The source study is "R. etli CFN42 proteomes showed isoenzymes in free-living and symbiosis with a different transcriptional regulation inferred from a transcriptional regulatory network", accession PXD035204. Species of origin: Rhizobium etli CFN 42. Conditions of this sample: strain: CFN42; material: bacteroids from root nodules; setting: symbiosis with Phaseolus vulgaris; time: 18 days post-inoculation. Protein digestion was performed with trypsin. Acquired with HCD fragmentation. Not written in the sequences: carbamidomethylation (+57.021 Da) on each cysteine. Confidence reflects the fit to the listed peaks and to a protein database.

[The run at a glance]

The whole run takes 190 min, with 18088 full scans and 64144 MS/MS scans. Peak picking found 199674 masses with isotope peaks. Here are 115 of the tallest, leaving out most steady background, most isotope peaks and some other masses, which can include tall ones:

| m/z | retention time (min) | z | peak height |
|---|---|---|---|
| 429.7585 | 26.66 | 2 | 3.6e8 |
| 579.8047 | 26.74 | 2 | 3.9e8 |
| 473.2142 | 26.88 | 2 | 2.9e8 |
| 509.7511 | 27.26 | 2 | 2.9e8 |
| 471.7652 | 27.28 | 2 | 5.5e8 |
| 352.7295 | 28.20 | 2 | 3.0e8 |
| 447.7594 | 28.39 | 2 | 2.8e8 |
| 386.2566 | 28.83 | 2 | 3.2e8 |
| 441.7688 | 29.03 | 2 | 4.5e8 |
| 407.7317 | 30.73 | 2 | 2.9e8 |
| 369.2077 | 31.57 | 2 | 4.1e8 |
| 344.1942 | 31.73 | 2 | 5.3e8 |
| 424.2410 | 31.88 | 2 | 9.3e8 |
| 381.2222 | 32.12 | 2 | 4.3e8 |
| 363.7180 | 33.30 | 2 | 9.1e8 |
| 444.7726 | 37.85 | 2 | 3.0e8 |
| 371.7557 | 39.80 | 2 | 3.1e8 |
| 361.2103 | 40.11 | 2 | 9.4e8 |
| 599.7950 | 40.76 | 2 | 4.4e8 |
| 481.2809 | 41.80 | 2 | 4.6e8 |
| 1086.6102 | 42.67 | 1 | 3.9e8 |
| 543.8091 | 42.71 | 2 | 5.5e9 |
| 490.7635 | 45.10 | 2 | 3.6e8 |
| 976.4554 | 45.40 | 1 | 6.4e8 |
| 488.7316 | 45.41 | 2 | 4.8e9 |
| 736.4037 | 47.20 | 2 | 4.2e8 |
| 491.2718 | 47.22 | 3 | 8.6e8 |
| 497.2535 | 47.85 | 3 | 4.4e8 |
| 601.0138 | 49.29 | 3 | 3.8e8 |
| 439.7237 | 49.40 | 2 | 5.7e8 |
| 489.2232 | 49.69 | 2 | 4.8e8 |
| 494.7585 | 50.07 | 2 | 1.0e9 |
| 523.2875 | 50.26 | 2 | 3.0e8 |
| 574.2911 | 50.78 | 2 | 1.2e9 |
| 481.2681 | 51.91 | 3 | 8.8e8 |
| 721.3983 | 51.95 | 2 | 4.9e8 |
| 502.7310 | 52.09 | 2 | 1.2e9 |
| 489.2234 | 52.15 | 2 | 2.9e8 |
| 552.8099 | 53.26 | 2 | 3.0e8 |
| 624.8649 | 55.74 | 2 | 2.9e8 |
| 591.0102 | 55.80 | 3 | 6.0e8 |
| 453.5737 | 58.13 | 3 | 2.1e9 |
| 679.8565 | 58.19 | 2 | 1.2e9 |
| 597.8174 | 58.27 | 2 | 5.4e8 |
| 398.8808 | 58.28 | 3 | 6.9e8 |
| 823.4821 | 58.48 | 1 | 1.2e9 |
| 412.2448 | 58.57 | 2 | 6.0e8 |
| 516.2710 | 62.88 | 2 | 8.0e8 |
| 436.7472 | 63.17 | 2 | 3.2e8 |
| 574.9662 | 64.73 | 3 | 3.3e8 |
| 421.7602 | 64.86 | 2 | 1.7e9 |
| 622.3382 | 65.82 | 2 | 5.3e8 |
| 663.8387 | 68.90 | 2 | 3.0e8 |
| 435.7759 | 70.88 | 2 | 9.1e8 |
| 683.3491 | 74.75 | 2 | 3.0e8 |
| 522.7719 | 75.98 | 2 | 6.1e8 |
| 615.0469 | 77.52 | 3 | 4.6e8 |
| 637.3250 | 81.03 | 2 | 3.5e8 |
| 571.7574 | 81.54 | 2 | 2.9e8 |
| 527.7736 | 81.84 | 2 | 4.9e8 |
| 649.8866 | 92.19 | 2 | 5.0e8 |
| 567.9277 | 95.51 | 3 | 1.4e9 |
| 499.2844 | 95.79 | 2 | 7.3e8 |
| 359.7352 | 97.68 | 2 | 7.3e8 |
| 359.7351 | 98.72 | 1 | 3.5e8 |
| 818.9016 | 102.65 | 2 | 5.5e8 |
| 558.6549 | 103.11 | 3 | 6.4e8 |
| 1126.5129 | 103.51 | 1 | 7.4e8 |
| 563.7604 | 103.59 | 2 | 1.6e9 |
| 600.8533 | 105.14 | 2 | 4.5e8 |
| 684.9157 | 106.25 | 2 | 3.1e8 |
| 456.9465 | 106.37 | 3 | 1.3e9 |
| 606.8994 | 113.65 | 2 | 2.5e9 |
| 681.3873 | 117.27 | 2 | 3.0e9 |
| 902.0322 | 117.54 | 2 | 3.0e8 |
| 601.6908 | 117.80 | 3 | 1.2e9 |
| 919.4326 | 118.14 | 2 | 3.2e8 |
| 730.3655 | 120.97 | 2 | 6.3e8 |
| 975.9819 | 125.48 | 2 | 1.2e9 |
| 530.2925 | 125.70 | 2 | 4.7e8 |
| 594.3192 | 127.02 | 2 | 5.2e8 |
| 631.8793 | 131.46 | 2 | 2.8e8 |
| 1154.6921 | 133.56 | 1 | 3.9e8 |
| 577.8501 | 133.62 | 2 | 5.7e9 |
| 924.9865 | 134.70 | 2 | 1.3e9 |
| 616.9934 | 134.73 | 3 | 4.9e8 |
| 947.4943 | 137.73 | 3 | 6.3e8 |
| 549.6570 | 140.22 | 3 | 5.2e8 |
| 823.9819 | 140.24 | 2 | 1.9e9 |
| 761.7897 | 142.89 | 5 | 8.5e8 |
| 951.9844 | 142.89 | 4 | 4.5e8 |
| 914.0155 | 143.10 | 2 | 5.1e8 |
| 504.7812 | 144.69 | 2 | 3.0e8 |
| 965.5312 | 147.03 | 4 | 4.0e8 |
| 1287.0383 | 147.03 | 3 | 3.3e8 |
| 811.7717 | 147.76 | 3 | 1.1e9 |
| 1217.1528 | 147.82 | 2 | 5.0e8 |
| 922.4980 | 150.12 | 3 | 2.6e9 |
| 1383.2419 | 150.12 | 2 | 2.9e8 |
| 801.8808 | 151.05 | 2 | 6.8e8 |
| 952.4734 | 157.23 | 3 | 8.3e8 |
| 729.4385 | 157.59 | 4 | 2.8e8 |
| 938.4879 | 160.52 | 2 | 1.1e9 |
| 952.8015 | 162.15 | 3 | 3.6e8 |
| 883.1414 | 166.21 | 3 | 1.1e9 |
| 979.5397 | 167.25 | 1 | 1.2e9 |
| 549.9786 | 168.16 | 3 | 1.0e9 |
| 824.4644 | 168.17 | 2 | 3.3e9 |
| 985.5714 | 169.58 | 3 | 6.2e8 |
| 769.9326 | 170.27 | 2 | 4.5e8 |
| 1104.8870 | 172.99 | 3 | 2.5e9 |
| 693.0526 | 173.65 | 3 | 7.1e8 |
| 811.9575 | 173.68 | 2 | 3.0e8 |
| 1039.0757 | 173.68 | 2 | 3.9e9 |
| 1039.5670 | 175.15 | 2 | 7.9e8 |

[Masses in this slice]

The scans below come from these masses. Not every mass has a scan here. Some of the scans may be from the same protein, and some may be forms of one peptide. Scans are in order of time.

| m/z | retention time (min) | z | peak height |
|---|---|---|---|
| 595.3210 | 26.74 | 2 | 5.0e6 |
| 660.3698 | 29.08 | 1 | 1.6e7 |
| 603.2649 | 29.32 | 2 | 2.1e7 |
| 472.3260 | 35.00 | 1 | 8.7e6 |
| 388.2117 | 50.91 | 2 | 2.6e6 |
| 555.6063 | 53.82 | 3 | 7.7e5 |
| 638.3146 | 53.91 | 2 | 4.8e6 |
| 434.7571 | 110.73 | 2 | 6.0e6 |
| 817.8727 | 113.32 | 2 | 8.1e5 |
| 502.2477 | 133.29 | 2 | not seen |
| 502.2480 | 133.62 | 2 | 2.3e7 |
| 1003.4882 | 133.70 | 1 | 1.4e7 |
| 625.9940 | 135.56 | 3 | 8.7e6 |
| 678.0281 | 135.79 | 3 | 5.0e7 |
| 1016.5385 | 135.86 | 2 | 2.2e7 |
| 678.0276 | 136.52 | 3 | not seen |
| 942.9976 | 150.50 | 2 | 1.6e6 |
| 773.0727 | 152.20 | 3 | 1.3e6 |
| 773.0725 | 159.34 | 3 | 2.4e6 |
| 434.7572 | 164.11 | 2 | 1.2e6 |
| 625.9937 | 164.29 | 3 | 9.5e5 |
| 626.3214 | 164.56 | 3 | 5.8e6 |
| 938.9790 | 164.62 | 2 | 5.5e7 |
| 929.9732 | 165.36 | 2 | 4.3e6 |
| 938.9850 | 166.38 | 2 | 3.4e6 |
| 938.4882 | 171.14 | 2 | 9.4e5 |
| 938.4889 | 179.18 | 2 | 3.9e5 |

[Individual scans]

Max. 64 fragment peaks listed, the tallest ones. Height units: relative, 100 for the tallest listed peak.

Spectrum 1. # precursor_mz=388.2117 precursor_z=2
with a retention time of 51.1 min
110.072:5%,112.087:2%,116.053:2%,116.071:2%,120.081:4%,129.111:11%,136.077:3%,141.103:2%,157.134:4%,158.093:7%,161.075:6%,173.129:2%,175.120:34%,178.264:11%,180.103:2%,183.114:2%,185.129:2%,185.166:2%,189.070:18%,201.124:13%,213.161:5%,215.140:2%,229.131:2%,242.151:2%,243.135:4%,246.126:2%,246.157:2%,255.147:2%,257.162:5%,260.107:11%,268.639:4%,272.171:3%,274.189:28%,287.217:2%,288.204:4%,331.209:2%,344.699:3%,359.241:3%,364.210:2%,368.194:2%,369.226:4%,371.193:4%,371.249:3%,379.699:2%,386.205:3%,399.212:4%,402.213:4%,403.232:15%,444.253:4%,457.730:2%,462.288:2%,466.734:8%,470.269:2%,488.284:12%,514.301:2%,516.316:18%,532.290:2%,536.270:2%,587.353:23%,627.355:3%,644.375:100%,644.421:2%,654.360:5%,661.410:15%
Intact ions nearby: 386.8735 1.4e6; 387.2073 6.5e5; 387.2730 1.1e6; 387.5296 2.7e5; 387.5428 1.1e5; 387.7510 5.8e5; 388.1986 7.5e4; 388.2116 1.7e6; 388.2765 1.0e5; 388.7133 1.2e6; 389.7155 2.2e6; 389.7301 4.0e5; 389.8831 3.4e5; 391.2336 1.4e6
Ion assignments:
- 175.120: y1
- 274.189: y2
- 403.232: y3
- 516.316: y4
- 587.353: y5
- 644.375: y6
- 189.070: b2
- 260.107: b3
- 158.093: y1-NH3
- 257.162: y2-NH3
- 386.205: y3-NH3
- 627.355: y6-NH3
- 161.075: a2
- 379.699: precursor-NH3^2
- 157.134: int. AI-CO
- 185.129: int. AI
- 215.140: int. IE-CO
- 242.151: int. GAI
- 243.135: int. IE
- 371.193: int. GAIE
- 112.087: immonium R-NH3
Peptide call: MGAIEVR (confident)

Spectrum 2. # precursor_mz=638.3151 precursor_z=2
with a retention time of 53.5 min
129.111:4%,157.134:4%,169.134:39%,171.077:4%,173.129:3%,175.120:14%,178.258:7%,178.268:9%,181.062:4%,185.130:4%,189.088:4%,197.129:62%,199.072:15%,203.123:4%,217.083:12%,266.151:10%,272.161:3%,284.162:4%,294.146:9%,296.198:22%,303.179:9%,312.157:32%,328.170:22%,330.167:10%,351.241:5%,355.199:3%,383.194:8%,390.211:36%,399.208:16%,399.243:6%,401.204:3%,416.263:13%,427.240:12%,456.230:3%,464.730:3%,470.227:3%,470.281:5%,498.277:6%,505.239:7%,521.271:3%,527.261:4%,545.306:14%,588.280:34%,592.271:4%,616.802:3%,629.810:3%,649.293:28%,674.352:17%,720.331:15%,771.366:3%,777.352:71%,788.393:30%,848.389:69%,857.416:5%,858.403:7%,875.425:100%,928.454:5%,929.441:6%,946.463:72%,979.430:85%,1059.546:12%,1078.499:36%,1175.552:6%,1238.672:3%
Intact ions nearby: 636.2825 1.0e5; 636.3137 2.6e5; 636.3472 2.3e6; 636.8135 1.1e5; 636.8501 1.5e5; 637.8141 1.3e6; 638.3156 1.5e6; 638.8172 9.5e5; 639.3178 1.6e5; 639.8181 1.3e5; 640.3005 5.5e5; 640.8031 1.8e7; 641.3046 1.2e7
Ion assignments:
- 175.120: y1
- 303.179: y2
- 416.263: y3
- 545.306: y4
- 674.352: y5
- 788.393: y6
- 875.425: y7
- 946.463: y8
- 1059.546: y9
- 217.083: b2
- 330.167: b3
- 401.204: b4
- 771.366: y6-NH3
- 857.416: y7-H2O
- 858.403: y7-NH3
- 928.454: y8-H2O
- 929.441: y8-NH3
- 464.730: y8-H2O^2
- 521.271: y9-H2O^2
- 199.072: b2-H2O
- 312.157: b3-H2O
- 383.194: b4-H2O
- 470.227: b5-H2O
- 189.088: a2
- 272.161: int. SLA
Peptide call: ESLASNEELQR (confident)

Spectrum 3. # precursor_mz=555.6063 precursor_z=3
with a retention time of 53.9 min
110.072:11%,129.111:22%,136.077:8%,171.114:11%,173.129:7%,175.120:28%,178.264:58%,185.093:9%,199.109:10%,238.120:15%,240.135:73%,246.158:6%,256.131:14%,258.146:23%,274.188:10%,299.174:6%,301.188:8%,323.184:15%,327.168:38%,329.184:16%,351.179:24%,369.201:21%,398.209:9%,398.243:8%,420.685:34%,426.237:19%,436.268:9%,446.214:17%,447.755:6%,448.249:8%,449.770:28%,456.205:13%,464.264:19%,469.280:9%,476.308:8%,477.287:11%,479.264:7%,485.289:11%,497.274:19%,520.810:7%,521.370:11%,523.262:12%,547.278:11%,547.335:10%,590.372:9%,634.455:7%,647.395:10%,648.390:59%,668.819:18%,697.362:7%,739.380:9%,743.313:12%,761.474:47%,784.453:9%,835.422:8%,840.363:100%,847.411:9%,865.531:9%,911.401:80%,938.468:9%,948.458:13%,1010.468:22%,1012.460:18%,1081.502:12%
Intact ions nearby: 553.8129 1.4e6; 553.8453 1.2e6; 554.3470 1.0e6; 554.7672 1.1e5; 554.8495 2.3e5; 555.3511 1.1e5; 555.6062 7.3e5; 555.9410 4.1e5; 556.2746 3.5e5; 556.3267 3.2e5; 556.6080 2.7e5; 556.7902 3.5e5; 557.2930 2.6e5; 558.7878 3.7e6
Ion assignments:
- 175.120: y1
- 369.201: y3
- 743.313: y7
- 840.363: y8
- 420.685: y8^2
- 911.401: y9
- 456.205: y9^2
- 1010.468: y10
- 1081.502: y11
- 668.819: y14^2
- 258.146: b3
- 329.184: b4
- 426.237: b5
- 240.135: b3-H2O
- 301.188: a4
- 398.243: a5
- 171.114: int. AV
- 185.093: int. PS
- 238.120: int. APS-H2O
- 256.131: int. APS
- 327.168: int. APSA
- 497.274: int. PSAAVA
- 110.072: immonium H
Peptide call: GSLAPSAAVAPSGDDHGR (confident)

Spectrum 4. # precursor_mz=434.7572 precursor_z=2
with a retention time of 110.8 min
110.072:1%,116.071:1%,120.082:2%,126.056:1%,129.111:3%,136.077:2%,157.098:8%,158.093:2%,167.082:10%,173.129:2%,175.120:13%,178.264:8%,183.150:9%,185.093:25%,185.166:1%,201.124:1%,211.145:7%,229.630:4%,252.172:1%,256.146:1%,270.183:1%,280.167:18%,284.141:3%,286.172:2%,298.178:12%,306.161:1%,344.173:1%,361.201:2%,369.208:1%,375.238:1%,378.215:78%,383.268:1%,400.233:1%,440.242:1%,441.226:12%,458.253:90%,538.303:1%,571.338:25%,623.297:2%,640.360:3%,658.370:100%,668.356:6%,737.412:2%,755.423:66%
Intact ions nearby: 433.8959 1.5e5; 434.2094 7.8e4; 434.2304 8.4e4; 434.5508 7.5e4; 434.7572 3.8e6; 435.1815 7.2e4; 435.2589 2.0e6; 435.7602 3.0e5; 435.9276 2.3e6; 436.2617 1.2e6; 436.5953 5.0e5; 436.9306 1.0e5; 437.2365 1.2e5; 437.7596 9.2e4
Ion assignments:
- 175.120: y1
- 361.201: y2
- 458.253: y3
- 571.338: y4
- 286.172: y4^2
- 658.370: y5
- 755.423: y6
- 378.215: y6^2
- 211.145: b2
- 298.178: b3
- 158.093: y1-NH3
- 344.173: y2-NH3
- 440.242: y3-H2O
- 441.226: y3-NH3
- 640.360: y5-H2O
- 737.412: y6-H2O
- 369.208: y6-H2O^2
- 280.167: b3-H2O
- 183.150: a2
- 270.183: a3
- 157.098: int. PS-CO
- 167.082: int. PS-H2O
- 173.129: int. SI-CO
- 185.093: int. PS
- 201.124: int. SI
- 256.146: int. PW-CO
- 284.141: int. PW
Peptide call: IPSIPWR (confident)

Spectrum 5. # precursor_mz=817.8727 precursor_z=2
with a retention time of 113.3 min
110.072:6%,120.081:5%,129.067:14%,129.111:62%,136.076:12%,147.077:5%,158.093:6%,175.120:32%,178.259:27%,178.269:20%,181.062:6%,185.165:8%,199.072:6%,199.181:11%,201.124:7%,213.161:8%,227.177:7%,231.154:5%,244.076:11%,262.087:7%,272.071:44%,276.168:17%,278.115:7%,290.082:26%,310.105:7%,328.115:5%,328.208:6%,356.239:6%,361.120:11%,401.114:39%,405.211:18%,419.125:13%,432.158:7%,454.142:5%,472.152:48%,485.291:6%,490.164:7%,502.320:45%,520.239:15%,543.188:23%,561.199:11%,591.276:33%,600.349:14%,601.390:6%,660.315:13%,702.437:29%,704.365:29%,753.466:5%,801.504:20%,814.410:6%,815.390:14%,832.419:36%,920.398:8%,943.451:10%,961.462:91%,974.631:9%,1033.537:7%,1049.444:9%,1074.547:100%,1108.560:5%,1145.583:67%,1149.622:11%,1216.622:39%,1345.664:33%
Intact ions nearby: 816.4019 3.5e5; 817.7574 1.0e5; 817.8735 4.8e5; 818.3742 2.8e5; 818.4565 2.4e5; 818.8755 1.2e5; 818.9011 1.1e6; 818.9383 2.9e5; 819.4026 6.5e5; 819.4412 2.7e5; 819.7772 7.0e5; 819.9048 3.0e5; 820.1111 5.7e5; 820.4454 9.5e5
Ion assignments:
- 175.120: y1
- 276.168: y2
- 405.211: y3
- 520.239: y4
- 591.276: y5
- 704.365: y6
- 832.419: y7
- 961.462: y8
- 1074.547: y9
- 1145.583: y10
- 1216.622: y11
- 1345.664: y12
- 290.082: b2
- 419.125: b3
- 490.164: b4
- 561.199: b5
- 158.093: y1-NH3
- 814.410: y7-H2O
- 815.390: y7-NH3
- 943.451: y8-H2O
- 272.071: b2-H2O
- 401.114: b3-H2O
- 472.152: b4-H2O
- 543.188: b5-H2O
- 262.087: a2
- 361.120: int. CEA
- 432.158: int. CEAA
Peptide call: ECEAALEQLADETR (confident)

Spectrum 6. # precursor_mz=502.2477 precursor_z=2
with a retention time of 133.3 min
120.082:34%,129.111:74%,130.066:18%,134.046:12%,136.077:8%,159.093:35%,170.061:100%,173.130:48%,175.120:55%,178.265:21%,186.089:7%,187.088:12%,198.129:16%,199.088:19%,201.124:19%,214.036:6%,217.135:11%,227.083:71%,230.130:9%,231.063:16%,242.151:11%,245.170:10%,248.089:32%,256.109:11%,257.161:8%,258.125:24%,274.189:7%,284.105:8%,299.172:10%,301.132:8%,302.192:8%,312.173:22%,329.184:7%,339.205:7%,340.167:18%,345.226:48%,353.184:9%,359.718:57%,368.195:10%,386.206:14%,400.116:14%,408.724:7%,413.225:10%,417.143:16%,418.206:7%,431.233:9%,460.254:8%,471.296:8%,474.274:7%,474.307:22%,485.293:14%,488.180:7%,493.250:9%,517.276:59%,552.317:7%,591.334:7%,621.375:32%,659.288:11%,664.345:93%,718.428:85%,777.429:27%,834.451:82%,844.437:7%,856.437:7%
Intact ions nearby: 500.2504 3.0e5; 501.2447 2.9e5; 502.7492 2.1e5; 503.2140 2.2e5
Ion assignments:
- 134.046: y1
- 248.089: y2
- 201.124: b2
- 329.184: b3
- 386.206: b4
- 231.063: y2-NH3
- 417.143: y3-NH3
- 488.180: y4-NH3
- 368.195: b4-H2O
- 552.317: b6-H2O
- 173.130: a2
- 159.093: immonium W
Peptide call: SLQGLAWND (likely)

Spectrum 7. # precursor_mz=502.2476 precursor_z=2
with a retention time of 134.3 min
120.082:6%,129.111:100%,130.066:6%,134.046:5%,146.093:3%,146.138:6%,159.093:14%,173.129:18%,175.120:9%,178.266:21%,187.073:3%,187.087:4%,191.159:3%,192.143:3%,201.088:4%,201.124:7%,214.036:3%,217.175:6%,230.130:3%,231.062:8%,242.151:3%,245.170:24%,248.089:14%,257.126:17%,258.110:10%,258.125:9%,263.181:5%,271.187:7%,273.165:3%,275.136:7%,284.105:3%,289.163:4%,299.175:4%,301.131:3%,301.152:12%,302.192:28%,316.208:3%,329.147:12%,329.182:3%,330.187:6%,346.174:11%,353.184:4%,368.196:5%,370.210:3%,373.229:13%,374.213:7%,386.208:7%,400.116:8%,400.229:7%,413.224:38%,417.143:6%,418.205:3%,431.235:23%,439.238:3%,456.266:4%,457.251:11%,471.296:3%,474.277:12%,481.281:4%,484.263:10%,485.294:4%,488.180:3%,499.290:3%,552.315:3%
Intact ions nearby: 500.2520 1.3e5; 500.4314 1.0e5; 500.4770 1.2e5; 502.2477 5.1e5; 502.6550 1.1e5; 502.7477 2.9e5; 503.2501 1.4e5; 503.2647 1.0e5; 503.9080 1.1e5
Ion assignments:
- 134.046: y1
- 248.089: y2
- 201.124: b2
- 329.182: b3
- 386.208: b4
- 499.290: b5
- 231.062: y2-NH3
- 417.143: y3-NH3
- 488.180: y4-NH3
- 368.196: b4-H2O
- 481.281: b5-H2O
- 552.315: b6-H2O
- 173.129: a2
- 471.296: a5
- 159.093: immonium W
Peptide call: SLQGLAWND (probable)

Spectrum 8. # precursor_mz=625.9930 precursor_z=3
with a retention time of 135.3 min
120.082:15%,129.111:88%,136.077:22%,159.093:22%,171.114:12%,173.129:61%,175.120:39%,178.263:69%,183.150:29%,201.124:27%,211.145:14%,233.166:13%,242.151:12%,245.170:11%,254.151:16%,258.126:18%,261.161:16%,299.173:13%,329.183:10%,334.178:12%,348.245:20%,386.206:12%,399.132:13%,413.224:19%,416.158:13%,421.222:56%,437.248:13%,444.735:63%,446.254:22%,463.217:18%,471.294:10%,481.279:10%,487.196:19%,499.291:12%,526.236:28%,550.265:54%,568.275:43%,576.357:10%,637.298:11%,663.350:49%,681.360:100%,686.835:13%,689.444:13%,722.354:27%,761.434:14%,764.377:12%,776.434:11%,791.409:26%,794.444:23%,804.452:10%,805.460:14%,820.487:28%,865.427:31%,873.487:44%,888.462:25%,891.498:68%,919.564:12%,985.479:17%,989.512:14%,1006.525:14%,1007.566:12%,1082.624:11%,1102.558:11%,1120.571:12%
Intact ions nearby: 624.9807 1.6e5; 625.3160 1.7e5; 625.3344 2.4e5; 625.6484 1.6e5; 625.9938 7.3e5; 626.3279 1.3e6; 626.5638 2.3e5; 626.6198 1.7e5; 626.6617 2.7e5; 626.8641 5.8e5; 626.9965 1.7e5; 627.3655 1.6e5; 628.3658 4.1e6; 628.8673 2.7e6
Against scan 7, the neutral mass is about 872.48 Da heavier. Recurring here: scan 7's b2, b3, b4 and b5. Moved by the same mass: scan 7's y1 to 1006.525 (y8 here), y2 to 1120.571 (y9 here).
Ion assignments:
- 175.120: y1
- 568.275: y4
- 681.360: y5
- 794.444: y6
- 891.498: y7
- 446.254: y7^2
- 1006.525: y8
- 1120.571: y9
- 201.124: b2
- 329.183: b3
- 386.206: b4
- 499.291: b5
- 985.479: b9
- 421.222: y3-H2O
- 550.265: y4-H2O
- 663.350: y5-H2O
- 776.434: y6-H2O
- 873.487: y7-H2O
- 437.248: y7-H2O^2
- 1102.558: y9-H2O
- 481.279: b5-H2O
- 173.129: a2
- 471.294: a5
- 171.114: int. GL
- 183.150: int. PI-CO
- 211.145: int. PI
- 242.151: int. LQ
- 258.126: int. AW
- 299.173: int. LQG
- 416.158: int. WND
- 487.196: int. AWND
- 136.077: immonium Y
- 159.093: immonium W
Peptide call: SLQGLAWNDPIIETYR (confident)

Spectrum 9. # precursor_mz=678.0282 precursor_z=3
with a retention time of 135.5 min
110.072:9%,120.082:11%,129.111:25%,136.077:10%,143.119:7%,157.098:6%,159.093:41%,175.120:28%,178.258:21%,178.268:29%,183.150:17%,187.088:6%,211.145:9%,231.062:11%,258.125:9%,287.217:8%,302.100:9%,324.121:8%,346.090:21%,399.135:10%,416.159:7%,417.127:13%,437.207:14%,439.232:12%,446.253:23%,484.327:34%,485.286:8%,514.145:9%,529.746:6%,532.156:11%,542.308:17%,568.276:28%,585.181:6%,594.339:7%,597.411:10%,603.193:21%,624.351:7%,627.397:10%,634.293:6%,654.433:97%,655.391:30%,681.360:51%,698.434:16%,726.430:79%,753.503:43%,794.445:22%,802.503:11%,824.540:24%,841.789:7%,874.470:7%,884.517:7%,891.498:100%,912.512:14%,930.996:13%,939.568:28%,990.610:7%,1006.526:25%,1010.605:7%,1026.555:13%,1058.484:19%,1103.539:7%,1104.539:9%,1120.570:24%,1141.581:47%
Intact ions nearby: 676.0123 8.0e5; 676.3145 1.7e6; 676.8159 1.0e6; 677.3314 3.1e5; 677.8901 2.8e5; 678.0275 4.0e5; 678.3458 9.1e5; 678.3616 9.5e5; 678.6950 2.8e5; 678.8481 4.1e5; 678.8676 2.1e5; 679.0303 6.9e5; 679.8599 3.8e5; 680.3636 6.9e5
Relative to scan 8, this peptide measures about 156.11 Da heavier. Recurring here: scan 8's y1, y4, y5, y6, y7, y7^2, y8 and y9. Moved by the same mass: scan 8's b3 to 485.286 (b4 here), b4 to 542.308 (b5 here), b5 to 655.391 (b6 here), b9 to 1141.581 (b10 here).
Ion assignments:
- 175.120: y1
- 439.232: y3
- 568.276: y4
- 681.360: y5
- 794.445: y6
- 891.498: y7
- 446.253: y7^2
- 1006.526: y8
- 1120.570: y9
- 485.286: b4
- 542.308: b5
- 655.391: b6
- 726.430: b7
- 912.512: b8
- 1026.555: b9
- 1141.581: b10
- 874.470: y7-NH3
- 1103.539: y9-NH3
- 627.397: a6
- 698.434: a7
- 884.517: a8
- 183.150: int. PI-CO
- 211.145: int. PI
- 258.125: int. AW
- 416.159: int. WND
- 136.077: immonium Y
- 159.093: immonium W
- 1104.539: y9-NH3 13C
Peptide call: RSLQGLAWNDPIIETYR (confident)
Probable second peptide in the scan: DDDADAVGLPVIR (2+, m/z 678.35): b2 231.062, b3 346.090, b4 417.127, y4 484.327, b5 532.156, y5 597.411, b6 603.193, y6 654.433, y7 753.503, y8 824.540, y9 939.568, y10 1010.605

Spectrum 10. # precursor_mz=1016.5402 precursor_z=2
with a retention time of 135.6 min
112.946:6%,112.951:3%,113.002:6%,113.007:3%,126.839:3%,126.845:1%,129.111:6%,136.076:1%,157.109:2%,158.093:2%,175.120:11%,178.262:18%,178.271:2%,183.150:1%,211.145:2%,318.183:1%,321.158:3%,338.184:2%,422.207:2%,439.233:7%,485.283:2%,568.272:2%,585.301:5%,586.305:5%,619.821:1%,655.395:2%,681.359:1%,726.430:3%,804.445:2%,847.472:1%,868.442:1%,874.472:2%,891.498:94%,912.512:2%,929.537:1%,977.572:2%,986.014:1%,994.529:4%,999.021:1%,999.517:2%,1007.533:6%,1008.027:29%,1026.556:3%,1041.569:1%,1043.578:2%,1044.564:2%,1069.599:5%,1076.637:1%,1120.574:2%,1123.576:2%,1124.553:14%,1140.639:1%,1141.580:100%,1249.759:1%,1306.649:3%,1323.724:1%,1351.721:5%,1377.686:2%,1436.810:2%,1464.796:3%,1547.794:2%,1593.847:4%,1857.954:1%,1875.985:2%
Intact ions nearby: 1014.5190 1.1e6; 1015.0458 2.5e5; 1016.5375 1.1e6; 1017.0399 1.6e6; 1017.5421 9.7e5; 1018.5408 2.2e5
Same neutral mass as scan 9, in a different charge state and at about the same time. Shared peaks include that scan's b9, b10, y1, y3, y4, y5, y7 and y9.
Ion assignments:
- 175.120: y1
- 338.184: y2
- 439.233: y3
- 568.272: y4
- 681.359: y5
- 891.498: y7
- 1120.574: y9
- 1306.649: y10
- 1377.686: y11
- 1547.794: y13
- 1875.985: y16
- 485.283: b4
- 655.395: b6
- 726.430: b7
- 912.512: b8
- 1026.556: b9
- 1141.580: b10
- 619.821: b11^2
- 1351.721: b12
- 1464.796: b13
- 1593.847: b14
- 1857.954: b16
- 157.109: y1-H2O
- 158.093: y1-NH3
- 321.158: y2-NH3
- 422.207: y3-NH3
- 874.472: y7-NH3
- 1123.576: b10-H2O
- 1124.553: b10-NH3
- 1323.724: a12
- 1436.810: a13
- 1007.533: precursor-H2O^2
- 1008.027: precursor-NH3^2
- 183.150: int. PI-CO
- 211.145: int. PI
- 136.076: immonium Y
Peptide call: RSLQGLAWNDPIIETYR (confident)

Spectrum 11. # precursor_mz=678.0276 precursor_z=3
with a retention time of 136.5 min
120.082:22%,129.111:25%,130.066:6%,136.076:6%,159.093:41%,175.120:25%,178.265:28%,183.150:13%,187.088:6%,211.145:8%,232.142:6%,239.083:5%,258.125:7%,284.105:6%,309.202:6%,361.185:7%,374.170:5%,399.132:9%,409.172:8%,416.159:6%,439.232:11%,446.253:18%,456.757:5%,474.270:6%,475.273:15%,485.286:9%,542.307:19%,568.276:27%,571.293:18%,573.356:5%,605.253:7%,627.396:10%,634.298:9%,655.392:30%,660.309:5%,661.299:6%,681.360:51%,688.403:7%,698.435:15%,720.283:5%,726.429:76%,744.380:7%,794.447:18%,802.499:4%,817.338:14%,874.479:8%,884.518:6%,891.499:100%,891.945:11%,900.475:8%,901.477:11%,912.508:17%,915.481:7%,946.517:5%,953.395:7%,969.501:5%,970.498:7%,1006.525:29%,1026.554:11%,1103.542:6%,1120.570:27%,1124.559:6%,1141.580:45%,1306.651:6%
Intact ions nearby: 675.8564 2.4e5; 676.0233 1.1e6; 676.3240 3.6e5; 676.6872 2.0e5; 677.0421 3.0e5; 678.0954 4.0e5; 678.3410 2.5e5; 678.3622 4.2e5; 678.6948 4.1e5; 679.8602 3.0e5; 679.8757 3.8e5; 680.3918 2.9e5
Same precursor as scan 9. The peaks in common include scan 9's y3, y4, y5, y6, y7, y7^2, y8 and y9.
Ion assignments:
- 175.120: y1
- 439.232: y3
- 568.276: y4
- 681.360: y5
- 794.447: y6
- 891.499: y7
- 446.253: y7^2
- 1006.525: y8
- 1120.570: y9
- 1306.651: y10
- 485.286: b4
- 542.307: b5
- 655.392: b6
- 726.429: b7
- 912.508: b8
- 456.757: b8^2
- 1026.554: b9
- 1141.580: b10
- 571.293: b10^2
- 874.479: y7-NH3
- 1103.542: y9-NH3
- 1124.559: b10-NH3
- 627.396: a6
- 698.435: a7
- 884.518: a8
- 183.150: int. PI-CO
- 211.145: int. PI
- 258.125: int. AW
- 416.159: int. WND
- 136.076: immonium Y
- 159.093: immonium W
Peptide call: RSLQGLAWNDPIIETYR (confident)

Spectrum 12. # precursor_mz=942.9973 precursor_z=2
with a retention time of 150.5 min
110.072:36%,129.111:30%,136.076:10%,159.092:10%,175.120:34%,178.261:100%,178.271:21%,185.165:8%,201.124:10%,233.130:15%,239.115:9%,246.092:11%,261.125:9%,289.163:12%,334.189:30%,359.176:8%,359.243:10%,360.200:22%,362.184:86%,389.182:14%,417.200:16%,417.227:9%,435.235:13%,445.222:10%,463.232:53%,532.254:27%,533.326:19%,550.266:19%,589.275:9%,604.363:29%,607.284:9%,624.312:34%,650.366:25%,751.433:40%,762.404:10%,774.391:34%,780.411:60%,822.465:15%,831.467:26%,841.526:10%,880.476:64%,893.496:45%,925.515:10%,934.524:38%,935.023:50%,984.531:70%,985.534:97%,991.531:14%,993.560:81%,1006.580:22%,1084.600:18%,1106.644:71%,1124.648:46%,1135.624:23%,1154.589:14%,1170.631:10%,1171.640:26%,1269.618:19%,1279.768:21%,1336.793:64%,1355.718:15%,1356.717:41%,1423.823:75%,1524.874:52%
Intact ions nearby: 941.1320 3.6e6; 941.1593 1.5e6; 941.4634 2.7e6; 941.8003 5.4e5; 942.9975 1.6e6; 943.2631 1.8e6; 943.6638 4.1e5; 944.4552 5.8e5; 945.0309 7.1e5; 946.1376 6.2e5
Ion assignments:
- 175.120: y1
- 774.391: y7
- 984.531: y9
- 1170.631: y11
- 1355.718: y13
- 201.124: b2
- 417.200: b4
- 159.092: immonium W
Peptide call: ISTDIGQSVPIPWTASGR (probable)

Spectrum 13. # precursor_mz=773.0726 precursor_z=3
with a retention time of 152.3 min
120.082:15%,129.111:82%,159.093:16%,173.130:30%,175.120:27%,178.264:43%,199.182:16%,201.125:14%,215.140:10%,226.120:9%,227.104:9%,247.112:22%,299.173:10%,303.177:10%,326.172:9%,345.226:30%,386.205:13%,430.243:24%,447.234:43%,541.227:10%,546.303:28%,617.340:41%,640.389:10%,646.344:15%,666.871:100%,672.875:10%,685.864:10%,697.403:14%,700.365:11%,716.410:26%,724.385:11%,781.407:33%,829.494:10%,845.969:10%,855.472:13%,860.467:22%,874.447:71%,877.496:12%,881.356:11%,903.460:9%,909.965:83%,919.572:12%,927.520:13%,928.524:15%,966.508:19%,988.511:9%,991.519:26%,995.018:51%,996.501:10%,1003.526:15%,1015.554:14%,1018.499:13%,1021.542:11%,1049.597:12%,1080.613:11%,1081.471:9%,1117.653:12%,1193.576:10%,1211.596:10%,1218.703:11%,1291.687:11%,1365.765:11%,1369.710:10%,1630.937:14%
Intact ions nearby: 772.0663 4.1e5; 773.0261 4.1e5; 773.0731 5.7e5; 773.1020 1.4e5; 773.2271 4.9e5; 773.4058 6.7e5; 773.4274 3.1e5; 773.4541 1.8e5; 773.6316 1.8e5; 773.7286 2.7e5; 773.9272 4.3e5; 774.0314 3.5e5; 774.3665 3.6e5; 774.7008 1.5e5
Against scan 8, this peptide measures about 441.24 Da heavier. The peaks in common include that scan's b2, b4 and y1. Shifted by that mass, divided by the ion's charge: that scan's y7^2 to 666.871 (y11^2 here).
Ion assignments:
- 175.120: y1
- 345.226: y3
- 666.871: y11^2
- 724.385: y12^2
- 781.407: y13^2
- 874.447: y14^2
- 909.965: y15^2
- 966.508: y16^2
- 995.018: y17^2
- 201.125: b2
- 386.205: b4
- 1291.687: b12-NH3
- 173.130: a2
- 299.173: int. LQG
- 326.172: int. DPI
- 159.093: immonium W
Peptide call: SLQGLAWNDPIIETYRDAVR (confident)

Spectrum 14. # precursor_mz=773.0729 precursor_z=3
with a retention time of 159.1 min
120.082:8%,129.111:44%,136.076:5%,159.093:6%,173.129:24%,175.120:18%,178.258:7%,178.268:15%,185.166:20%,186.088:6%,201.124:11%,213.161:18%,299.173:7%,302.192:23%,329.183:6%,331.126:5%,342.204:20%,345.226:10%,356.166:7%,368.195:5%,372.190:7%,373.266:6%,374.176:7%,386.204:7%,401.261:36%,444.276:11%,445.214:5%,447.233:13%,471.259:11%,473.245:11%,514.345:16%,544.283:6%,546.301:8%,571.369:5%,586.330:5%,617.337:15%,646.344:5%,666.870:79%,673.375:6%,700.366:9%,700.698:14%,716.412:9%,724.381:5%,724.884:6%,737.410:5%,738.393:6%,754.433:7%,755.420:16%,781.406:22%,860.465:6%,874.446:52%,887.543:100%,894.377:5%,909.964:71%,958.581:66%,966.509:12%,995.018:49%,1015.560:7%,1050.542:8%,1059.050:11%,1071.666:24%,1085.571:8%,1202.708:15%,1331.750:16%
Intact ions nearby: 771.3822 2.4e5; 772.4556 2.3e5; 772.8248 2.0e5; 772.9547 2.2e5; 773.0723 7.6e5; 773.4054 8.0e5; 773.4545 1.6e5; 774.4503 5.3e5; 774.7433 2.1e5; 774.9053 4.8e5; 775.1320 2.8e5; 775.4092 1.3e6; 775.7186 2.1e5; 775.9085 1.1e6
Same precursor as scan 13, but 7 min later. Shared peaks include that scan's y3, y11^2, y12^2, y13^2, y14^2, y15^2, y16^2 and y17^2.
Ion assignments:
- 175.120: y1
- 345.226: y3
- 666.870: y11^2
- 724.381: y12^2
- 781.406: y13^2
- 874.446: y14^2
- 909.964: y15^2
- 966.509: y16^2
- 995.018: y17^2
- 1059.050: y18^2
- 201.124: b2
- 329.183: b3
- 386.204: b4
- 1050.542: y18-NH3^2
- 368.195: b4-H2O
- 738.393: b7-H2O
- 173.129: a2
- 299.173: int. LQG
- 136.076: immonium Y
- 159.093: immonium W
- 724.884: y12^2 13C
Peptide call: SLQGLAWNDPIIETYRDAVR (confident)

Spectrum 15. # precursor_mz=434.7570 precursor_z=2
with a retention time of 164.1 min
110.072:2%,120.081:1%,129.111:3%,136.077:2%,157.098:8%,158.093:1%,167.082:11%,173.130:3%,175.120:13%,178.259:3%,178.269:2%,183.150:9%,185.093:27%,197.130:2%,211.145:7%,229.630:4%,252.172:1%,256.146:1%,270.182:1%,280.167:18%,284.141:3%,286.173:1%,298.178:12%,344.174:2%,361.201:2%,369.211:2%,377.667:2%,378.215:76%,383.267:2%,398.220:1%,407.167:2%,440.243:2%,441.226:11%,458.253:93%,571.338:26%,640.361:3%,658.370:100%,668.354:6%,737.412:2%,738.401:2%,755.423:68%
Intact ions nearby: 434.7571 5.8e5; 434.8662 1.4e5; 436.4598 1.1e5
Same precursor as scan 4, but 53 min later. The peaks in common include scan 4's y1, y2, y3, y4, y4^2, y5, y6 and y6^2.
Ion assignments:
- 175.120: y1
- 361.201: y2
- 458.253: y3
- 571.338: y4
- 286.173: y4^2
- 658.370: y5
- 755.423: y6
- 378.215: y6^2
- 211.145: b2
- 298.178: b3
- 158.093: y1-NH3
- 344.174: y2-NH3
- 440.243: y3-H2O
- 441.226: y3-NH3
- 640.361: y5-H2O
- 737.412: y6-H2O
- 738.401: y6-NH3
- 369.211: y6-H2O^2
- 280.167: b3-H2O
- 183.150: a2
- 270.182: a3
- 157.098: int. PS-CO
- 167.082: int. PS-H2O
- 185.093: int. PS
- 256.146: int. PW-CO
- 284.141: int. PW
Peptide call: IPSIPWR (confident)

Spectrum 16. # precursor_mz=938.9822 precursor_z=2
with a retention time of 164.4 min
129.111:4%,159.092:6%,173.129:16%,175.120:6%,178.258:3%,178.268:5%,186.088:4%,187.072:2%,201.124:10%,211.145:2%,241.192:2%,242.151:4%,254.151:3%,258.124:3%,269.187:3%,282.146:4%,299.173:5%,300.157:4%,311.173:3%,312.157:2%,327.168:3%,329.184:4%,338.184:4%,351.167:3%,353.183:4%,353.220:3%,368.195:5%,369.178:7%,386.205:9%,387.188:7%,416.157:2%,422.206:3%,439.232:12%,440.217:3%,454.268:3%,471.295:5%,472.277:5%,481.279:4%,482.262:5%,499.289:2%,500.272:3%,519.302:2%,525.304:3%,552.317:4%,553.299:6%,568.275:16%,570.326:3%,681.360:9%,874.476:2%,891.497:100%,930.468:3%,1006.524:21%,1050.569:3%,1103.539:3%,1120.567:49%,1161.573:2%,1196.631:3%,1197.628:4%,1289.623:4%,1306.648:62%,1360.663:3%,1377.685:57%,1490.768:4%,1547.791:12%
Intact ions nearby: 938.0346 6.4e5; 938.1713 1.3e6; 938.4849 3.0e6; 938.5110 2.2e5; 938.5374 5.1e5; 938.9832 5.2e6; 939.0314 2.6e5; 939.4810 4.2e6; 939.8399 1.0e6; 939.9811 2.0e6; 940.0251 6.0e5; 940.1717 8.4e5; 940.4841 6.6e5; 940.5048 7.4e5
Ion assignments:
- 175.120: y1
- 338.184: y2
- 439.232: y3
- 568.275: y4
- 681.360: y5
- 891.497: y7
- 1006.524: y8
- 1120.567: y9
- 1306.648: y10
- 1377.685: y11
- 1490.768: y12
- 1547.791: y13
- 201.124: b2
- 329.184: b3
- 386.205: b4
- 499.289: b5
- 570.326: b6
- 422.206: y3-NH3
- 874.476: y7-NH3
- 1103.539: y9-NH3
- 1289.623: y10-NH3
- 1360.663: y11-NH3
- 311.173: b3-H2O
- 312.157: b3-NH3
- 368.195: b4-H2O
- 369.178: b4-NH3
- 481.279: b5-H2O
- 482.262: b5-NH3
- 552.317: b6-H2O
- 553.299: b6-NH3
- 173.129: a2
- 471.295: a5
- 186.088: int. QG
- 211.145: int. PI
- 242.151: int. LQ
- 258.124: int. AW
- 299.173: int. LQG
- 416.157: int. WND
- 440.217: int. NDPI
- 159.092: immonium W
Peptide call: SLQGLAWNDPIIETYR at M+1 (probable)

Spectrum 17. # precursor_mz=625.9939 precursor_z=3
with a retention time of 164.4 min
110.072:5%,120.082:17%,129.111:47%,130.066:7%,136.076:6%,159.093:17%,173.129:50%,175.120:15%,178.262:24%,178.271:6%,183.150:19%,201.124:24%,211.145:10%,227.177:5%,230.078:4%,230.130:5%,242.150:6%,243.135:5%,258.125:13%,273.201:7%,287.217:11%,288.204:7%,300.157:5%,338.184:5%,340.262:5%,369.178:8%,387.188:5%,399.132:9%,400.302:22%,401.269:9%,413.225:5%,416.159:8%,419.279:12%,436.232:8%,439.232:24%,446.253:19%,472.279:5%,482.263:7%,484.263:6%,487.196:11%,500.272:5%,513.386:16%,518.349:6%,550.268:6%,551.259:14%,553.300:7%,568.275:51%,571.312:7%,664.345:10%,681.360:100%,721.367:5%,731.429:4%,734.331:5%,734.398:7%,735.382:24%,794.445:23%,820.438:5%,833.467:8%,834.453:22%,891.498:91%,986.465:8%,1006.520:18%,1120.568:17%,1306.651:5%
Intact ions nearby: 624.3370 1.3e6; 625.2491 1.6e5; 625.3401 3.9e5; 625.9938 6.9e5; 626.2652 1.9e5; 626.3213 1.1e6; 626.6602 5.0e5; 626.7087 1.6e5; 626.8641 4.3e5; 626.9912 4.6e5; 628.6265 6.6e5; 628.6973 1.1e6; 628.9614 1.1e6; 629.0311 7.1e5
The same precursor as scan 8, but 29 min later. Shared peaks include that scan's y1, y4, y5, y6, y7, y7^2, y8 and y9.
Ion assignments:
- 175.120: y1
- 338.184: y2
- 439.232: y3
- 568.275: y4
- 681.360: y5
- 794.445: y6
- 891.498: y7
- 446.253: y7^2
- 1006.520: y8
- 1120.568: y9
- 1306.651: y10
- 201.124: b2
- 550.268: y4-H2O
- 369.178: b4-NH3
- 482.263: b5-NH3
- 553.300: b6-NH3
- 173.129: a2
- 183.150: int. PI-CO
- 211.145: int. PI
- 227.177: int. II
- 230.078: int. ND
- 230.130: int. AW-CO
- 242.150: int. LQ
- 243.135: int. IE
- 258.125: int. AW
- 416.159: int. WND
- 487.196: int. AWND
- 136.076: immonium Y
- 159.093: immonium W
Peptide call: SLQGLAWNDPIIETYR (confident)

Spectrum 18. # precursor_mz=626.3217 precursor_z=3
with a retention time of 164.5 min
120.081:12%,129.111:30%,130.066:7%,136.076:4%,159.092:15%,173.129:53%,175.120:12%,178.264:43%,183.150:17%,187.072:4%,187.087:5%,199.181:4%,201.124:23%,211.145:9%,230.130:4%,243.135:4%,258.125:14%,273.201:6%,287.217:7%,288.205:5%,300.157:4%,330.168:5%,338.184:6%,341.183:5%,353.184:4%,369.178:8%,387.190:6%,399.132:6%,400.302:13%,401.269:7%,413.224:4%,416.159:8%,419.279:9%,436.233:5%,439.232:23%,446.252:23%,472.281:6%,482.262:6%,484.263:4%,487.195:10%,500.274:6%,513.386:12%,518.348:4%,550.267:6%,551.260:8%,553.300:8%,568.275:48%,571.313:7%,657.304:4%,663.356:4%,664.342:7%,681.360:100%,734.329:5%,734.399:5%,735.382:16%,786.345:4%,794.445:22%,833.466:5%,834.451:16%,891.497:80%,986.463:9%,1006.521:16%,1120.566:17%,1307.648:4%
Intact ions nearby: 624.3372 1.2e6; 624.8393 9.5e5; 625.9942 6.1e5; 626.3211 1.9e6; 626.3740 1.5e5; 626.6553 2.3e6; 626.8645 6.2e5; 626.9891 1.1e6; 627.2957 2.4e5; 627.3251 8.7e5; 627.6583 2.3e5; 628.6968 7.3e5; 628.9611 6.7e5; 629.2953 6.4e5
Against scan 17, this peptide measures about 0.98 Da heavier. The peaks in common include that scan's y3, y4, y5, y6, y7, y7^2, y8 and y9.
Ion assignments:
- 175.120: y1
- 338.184: y2
- 439.232: y3
- 568.275: y4
- 681.360: y5
- 341.183: y5^2
- 794.445: y6
- 891.497: y7
- 446.252: y7^2
- 1006.521: y8
- 1120.566: y9
- 201.124: b2
- 330.168: b3
- 387.190: b4
- 500.274: b5
- 571.313: b6
- 986.463: b9
- 550.267: y4-H2O
- 369.178: b4-H2O
- 482.262: b5-H2O
- 553.300: b6-H2O
- 173.129: a2
- 472.281: a5
- 183.150: int. PI-CO
- 187.072: int. Q(deam)G
- 211.145: int. PI
- 230.130: int. AW-CO
- 243.135: int. LQ(deam)
- 258.125: int. AW
- 300.157: int. LQ(deam)G
- 416.159: int. WND
- 487.195: int. AWND
- 136.076: immonium Y
- 159.092: immonium W
Peptide call: SLQ(deam)GLAWNDPIIETYR (confident)

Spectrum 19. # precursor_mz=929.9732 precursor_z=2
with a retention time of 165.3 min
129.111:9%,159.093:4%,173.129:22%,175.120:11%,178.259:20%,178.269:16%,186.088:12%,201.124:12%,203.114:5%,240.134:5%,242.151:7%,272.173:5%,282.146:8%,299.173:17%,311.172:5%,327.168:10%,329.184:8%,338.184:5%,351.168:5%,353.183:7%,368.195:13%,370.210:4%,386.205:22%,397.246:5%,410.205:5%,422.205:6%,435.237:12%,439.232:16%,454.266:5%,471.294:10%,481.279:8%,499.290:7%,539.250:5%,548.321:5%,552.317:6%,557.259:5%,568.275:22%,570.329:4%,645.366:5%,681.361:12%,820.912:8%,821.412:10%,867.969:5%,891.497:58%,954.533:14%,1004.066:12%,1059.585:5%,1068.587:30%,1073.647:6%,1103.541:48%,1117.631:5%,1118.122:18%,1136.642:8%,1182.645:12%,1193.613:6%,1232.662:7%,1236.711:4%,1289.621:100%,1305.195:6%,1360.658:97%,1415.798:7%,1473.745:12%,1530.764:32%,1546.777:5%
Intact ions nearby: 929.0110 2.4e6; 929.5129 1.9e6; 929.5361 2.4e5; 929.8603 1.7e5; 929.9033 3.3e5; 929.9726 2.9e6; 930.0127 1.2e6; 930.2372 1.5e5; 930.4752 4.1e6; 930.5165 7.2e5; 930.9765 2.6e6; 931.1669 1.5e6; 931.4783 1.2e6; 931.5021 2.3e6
Relative to scan 8, this peptide measures about 17.03 Da lighter. The peaks in common include that scan's b2, b3, b4, b5, y1, y4, y5 and y7. Shifted by that mass: that scan's y9 to 1103.541.
Ion assignments:
- 175.120: y1
- 338.184: y2
- 439.232: y3
- 568.275: y4
- 681.361: y5
- 891.497: y7
- 1103.541: y9
- 1289.621: y10
- 1360.658: y11
- 1473.745: y12
- 1530.764: y13
- 201.124: b2
- 329.184: b3
- 386.205: b4
- 499.290: b5
- 570.329: b6
- 422.205: y3-NH3
- 820.912: y14-H2O^2
- 311.172: b3-H2O
- 368.195: b4-H2O
- 481.279: b5-H2O
- 552.317: b6-H2O
- 173.129: a2
- 471.294: a5
- 186.088: int. QG
- 242.151: int. LQ
- 299.173: int. LQG
- 370.210: int. QGLA
- 159.093: immonium W
- 821.412: y14-H2O^2 13C
Peptide call: SLQGLAWN(-nh3)DPIIETYR (likely)

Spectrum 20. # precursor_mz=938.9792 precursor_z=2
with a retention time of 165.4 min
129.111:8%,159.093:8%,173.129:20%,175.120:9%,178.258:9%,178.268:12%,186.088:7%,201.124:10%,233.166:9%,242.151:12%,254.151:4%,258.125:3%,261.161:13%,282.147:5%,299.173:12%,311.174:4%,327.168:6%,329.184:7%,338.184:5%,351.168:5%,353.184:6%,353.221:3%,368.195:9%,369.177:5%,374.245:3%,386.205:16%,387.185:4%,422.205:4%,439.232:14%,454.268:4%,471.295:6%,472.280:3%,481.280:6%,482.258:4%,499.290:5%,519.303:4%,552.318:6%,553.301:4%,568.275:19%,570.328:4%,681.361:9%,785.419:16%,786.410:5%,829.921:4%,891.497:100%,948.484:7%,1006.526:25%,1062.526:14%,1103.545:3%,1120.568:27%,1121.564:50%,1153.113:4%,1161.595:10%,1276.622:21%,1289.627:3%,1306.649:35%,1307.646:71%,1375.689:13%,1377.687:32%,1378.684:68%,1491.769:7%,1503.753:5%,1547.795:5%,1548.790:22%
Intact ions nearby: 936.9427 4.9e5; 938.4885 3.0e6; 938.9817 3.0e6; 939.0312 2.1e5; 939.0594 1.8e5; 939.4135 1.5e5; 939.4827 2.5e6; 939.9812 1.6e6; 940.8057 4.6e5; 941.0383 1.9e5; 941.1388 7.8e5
The same neutral mass as scan 18, in a different charge state. A modification may sit on another residue here, which would move the fragments between the two sites. Shared peaks include scan 18's b2, y1, y2, y3, y4, y5, y7 and y8.
Ion assignments:
- 175.120: y1
- 338.184: y2
- 439.232: y3
- 568.275: y4
- 681.361: y5
- 891.497: y7
- 1006.526: y8
- 1121.564: y9
- 1491.769: y12
- 1548.790: y13
- 201.124: b2
- 329.184: b3
- 386.205: b4
- 499.290: b5
- 570.328: b6
- 422.205: y3-NH3
- 1103.545: y9-H2O
- 1289.627: y10-H2O
- 829.921: y14-H2O^2
- 311.174: b3-H2O
- 368.195: b4-H2O
- 369.177: b4-NH3
- 481.280: b5-H2O
- 552.318: b6-H2O
- 553.301: b6-NH3
- 173.129: a2
- 471.295: a5
- 186.088: int. QG
- 242.151: int. LQ
- 258.125: int. AW
- 299.173: int. LQG
- 159.093: immonium W
Peptide call: SLQGLAWN(deam)DPIIETYR (probable)

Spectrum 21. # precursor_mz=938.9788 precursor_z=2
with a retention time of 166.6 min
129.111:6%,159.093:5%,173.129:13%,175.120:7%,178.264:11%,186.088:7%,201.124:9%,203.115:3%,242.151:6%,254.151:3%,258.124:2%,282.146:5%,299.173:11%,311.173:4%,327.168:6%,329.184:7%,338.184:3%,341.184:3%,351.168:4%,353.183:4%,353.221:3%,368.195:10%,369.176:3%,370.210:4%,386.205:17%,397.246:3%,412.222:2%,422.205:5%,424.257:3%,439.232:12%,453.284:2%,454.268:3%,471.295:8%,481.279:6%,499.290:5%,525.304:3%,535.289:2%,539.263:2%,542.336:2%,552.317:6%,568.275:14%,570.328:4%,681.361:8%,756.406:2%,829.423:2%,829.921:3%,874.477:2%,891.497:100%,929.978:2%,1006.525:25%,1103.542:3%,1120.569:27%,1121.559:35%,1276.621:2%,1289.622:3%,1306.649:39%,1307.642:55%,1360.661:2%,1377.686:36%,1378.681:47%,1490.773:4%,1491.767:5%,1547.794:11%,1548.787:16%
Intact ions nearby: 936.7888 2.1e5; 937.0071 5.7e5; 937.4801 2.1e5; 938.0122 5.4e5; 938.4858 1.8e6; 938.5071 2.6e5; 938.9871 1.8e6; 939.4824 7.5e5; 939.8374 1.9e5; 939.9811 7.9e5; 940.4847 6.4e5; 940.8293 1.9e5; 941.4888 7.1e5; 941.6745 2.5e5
The same neutral mass as scan 18, at another charge, but 2 min later. A modification may sit on another residue here, which would move the fragments between the two sites. The peaks in common include scan 18's b2, y1, y2, y3, y4, y5, y7 and y8.
Ion assignments:
- 175.120: y1
- 338.184: y2
- 439.232: y3
- 568.275: y4
- 681.361: y5
- 891.497: y7
- 1006.525: y8
- 1121.559: y9
- 1307.642: y10
- 1378.681: y11
- 1491.767: y12
- 1548.787: y13
- 201.124: b2
- 329.184: b3
- 386.205: b4
- 499.290: b5
- 570.328: b6
- 756.406: b7
- 422.205: y3-NH3
- 874.477: y7-NH3
- 1103.542: y9-H2O
- 1289.622: y10-H2O
- 1360.661: y11-H2O
- 829.921: y14-H2O^2
- 311.173: b3-H2O
- 368.195: b4-H2O
- 369.176: b4-NH3
- 481.279: b5-H2O
- 552.317: b6-H2O
- 173.129: a2
- 471.295: a5
- 542.336: a6
- 929.978: precursor-H2O^2
- 186.088: int. QG
- 242.151: int. LQ
- 258.124: int. AW
- 299.173: int. LQG
- 370.210: int. QGLA
- 159.093: immonium W
Peptide call: SLQGLAWN(deam)DPIIETYR (likely) / SLQGLAWNDPIIETYR at M+1 (unlikely)
The 1 Da shift has two readings: isotope or deamidation.

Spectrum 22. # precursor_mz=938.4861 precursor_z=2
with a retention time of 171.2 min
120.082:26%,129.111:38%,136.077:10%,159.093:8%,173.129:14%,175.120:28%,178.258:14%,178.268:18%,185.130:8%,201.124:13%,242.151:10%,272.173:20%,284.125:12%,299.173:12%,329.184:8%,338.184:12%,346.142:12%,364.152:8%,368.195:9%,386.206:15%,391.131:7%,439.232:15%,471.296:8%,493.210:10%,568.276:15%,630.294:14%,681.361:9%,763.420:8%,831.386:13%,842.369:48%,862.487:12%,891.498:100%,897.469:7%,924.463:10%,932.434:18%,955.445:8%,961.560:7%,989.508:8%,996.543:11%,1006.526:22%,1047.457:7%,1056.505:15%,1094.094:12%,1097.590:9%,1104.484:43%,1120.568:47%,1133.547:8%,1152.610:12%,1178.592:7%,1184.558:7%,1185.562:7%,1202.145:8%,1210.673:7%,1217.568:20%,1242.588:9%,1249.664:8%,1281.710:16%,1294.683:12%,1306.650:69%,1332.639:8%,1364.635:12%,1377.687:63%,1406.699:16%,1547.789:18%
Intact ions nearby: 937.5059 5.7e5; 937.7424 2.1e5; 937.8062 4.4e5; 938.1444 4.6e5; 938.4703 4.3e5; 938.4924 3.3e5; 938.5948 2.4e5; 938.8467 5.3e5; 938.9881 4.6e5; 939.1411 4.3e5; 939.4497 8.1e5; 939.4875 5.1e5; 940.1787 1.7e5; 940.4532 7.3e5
Same neutral mass as scan 8, at another charge, but 36 min later. Recurring here: that scan's b3, b4, y1, y4, y5, y7, y8 and y9.
Ion assignments:
- 175.120: y1
- 338.184: y2
- 439.232: y3
- 568.276: y4
- 681.361: y5
- 891.498: y7
- 1006.526: y8
- 1120.568: y9
- 1306.650: y10
- 1377.687: y11
- 1547.789: y13
- 201.124: b2
- 329.184: b3
- 386.206: b4
- 989.508: y8-NH3
- 368.195: b4-H2O
- 1178.592: b11-NH3
- 173.129: a2
- 185.130: int. LA
- 242.151: int. LQ
- 299.173: int. LQG
- 136.077: immonium Y
- 159.093: immonium W
Peptide call: SLQGLAWNDPIIETYR (confident)
Probable second peptide in the scan: LGGDVVVGAEVPADVTFQTIPDYEYR (3+, m/z 937.47): y4 630.294, y6 842.369, b10 897.469, b11 996.543, y8 1056.505, y9 1184.558

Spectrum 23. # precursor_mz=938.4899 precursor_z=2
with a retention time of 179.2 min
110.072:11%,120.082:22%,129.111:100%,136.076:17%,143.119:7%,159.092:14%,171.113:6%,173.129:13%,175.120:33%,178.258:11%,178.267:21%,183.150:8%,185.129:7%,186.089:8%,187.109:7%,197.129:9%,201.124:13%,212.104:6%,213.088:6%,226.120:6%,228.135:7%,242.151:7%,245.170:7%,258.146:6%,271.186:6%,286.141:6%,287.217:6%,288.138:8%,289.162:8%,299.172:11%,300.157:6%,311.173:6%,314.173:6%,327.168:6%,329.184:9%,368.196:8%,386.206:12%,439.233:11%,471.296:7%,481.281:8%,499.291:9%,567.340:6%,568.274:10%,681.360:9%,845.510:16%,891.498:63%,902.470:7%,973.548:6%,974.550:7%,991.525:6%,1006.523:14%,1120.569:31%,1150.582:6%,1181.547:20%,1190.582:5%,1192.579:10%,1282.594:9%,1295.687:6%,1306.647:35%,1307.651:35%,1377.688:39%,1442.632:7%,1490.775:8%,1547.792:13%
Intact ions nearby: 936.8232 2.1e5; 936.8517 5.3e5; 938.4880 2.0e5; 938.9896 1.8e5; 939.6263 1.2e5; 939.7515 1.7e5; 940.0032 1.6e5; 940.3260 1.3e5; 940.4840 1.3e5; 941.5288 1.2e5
The same neutral mass as scan 17, in a different charge state, but 15 min later. Recurring here: that scan's y1, y3, y4, y5, y7, y8, y9 and y10.
Ion assignments:
- 175.120: y1
- 439.233: y3
- 568.274: y4
- 681.360: y5
- 891.498: y7
- 1006.523: y8
- 1120.569: y9
- 1306.647: y10
- 1377.688: y11
- 1490.775: y12
- 1547.792: y13
- 201.124: b2
- 329.184: b3
- 386.206: b4
- 499.291: b5
- 311.173: b3-H2O
- 368.196: b4-H2O
- 481.281: b5-H2O
- 173.129: a2
- 471.296: a5
- 143.119: int. GL-CO
- 171.113: int. GL
- 185.129: int. LA
- 186.089: int. QG
- 213.088: int. DP
- 242.151: int. LQ
- 299.172: int. LQG
- 136.076: immonium Y
- 159.092: immonium W
- 1307.651: y10 13C
Peptide call: SLQGLAWNDPIIETYR (confident)

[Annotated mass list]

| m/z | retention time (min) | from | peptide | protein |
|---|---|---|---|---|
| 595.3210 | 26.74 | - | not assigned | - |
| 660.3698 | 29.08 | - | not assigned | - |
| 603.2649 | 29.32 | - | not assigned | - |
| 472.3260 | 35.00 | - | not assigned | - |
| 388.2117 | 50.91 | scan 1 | MGAIEVR | Hypothetical conserved protein (Q2K910) |
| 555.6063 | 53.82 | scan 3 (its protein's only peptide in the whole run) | GSLAPSAAVAPSGDDHGR | Ribonuclease protein (Q2JZS2) (rests on one peptide) |
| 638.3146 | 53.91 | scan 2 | ESLASNEELQR | Hypothetical conserved protein (Q2K910) |
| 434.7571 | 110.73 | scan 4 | IPSIPWR | Monophenol monooxygenase protein (Q8KIL0) |
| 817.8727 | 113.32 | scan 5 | ECEAALEQLADETR | Probable transcriptional regulator protein, IclR family (Q2K1L6) |
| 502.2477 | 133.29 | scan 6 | SLQGLAWND (uncertain) | Monophenol monooxygenase protein (Q8KIL0), if the peptide is right |
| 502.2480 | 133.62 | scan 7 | SLQGLAWND | Monophenol monooxygenase protein (Q8KIL0) |
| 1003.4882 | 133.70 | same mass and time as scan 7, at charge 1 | SLQGLAWND | Monophenol monooxygenase protein (Q8KIL0) |
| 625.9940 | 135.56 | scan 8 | SLQGLAWNDPIIETYR | Monophenol monooxygenase protein (Q8KIL0) |
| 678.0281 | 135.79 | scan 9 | RSLQGLAWNDPIIETYR | Monophenol monooxygenase protein (Q8KIL0) |
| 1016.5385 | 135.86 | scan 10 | RSLQGLAWNDPIIETYR | Monophenol monooxygenase protein (Q8KIL0) |
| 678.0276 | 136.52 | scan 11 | RSLQGLAWNDPIIETYR | Monophenol monooxygenase protein (Q8KIL0) |
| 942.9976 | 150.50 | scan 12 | ISTDIGQSVPIPWTASGR | Probable transcriptional regulator protein, IclR family (Q2K1L6) |
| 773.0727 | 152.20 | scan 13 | SLQGLAWNDPIIETYRDAVR | Monophenol monooxygenase protein (Q8KIL0) |
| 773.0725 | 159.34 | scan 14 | SLQGLAWNDPIIETYRDAVR | Monophenol monooxygenase protein (Q8KIL0) |
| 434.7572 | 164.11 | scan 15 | IPSIPWR | Monophenol monooxygenase protein (Q8KIL0) |
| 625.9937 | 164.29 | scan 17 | SLQGLAWNDPIIETYR | Monophenol monooxygenase protein (Q8KIL0) |
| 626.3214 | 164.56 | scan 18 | SLQ(deam)GLAWNDPIIETYR | Monophenol monooxygenase protein (Q8KIL0) |
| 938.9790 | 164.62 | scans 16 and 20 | SLQGLAWN(deam)DPIIETYR | Monophenol monooxygenase protein (Q8KIL0) |
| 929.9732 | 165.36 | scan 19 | SLQGLAWN(-nh3)DPIIETYR (uncertain) | Monophenol monooxygenase protein (Q8KIL0), if the peptide is right |
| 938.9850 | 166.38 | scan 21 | SLQGLAWN(deam)DPIIETYR (uncertain) | Monophenol monooxygenase protein (Q8KIL0) |
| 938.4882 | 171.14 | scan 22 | SLQGLAWNDPIIETYR | Monophenol monooxygenase protein (Q8KIL0) |
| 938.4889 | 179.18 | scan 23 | SLQGLAWNDPIIETYR | Monophenol monooxygenase protein (Q8KIL0) |

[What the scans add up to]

- Scans 1 and 2: 2 peptides of Hypothetical conserved protein (RHE_CH01890, Q2K910). These scans cover residues 28-38 and 104-110 of its 115 residues.
- Scans 4, 7, 8, 9, 10, 11, 13, 14, 15, 16, 17, 18, 20, 21, 22 and 23: 5 peptides of Monophenol monooxygenase protein (RHE_PD00076, Q8KIL0). These scans cover residues 139-166 of its 609 residues. Scans 6 and 19 may belong here too.
- Scans 5 and 12: 2 peptides of Probable transcriptional regulator protein, IclR family (RHE_PC00170, Q2K1L6). These scans cover residues 126-139 and 166-183 of its 294 residues.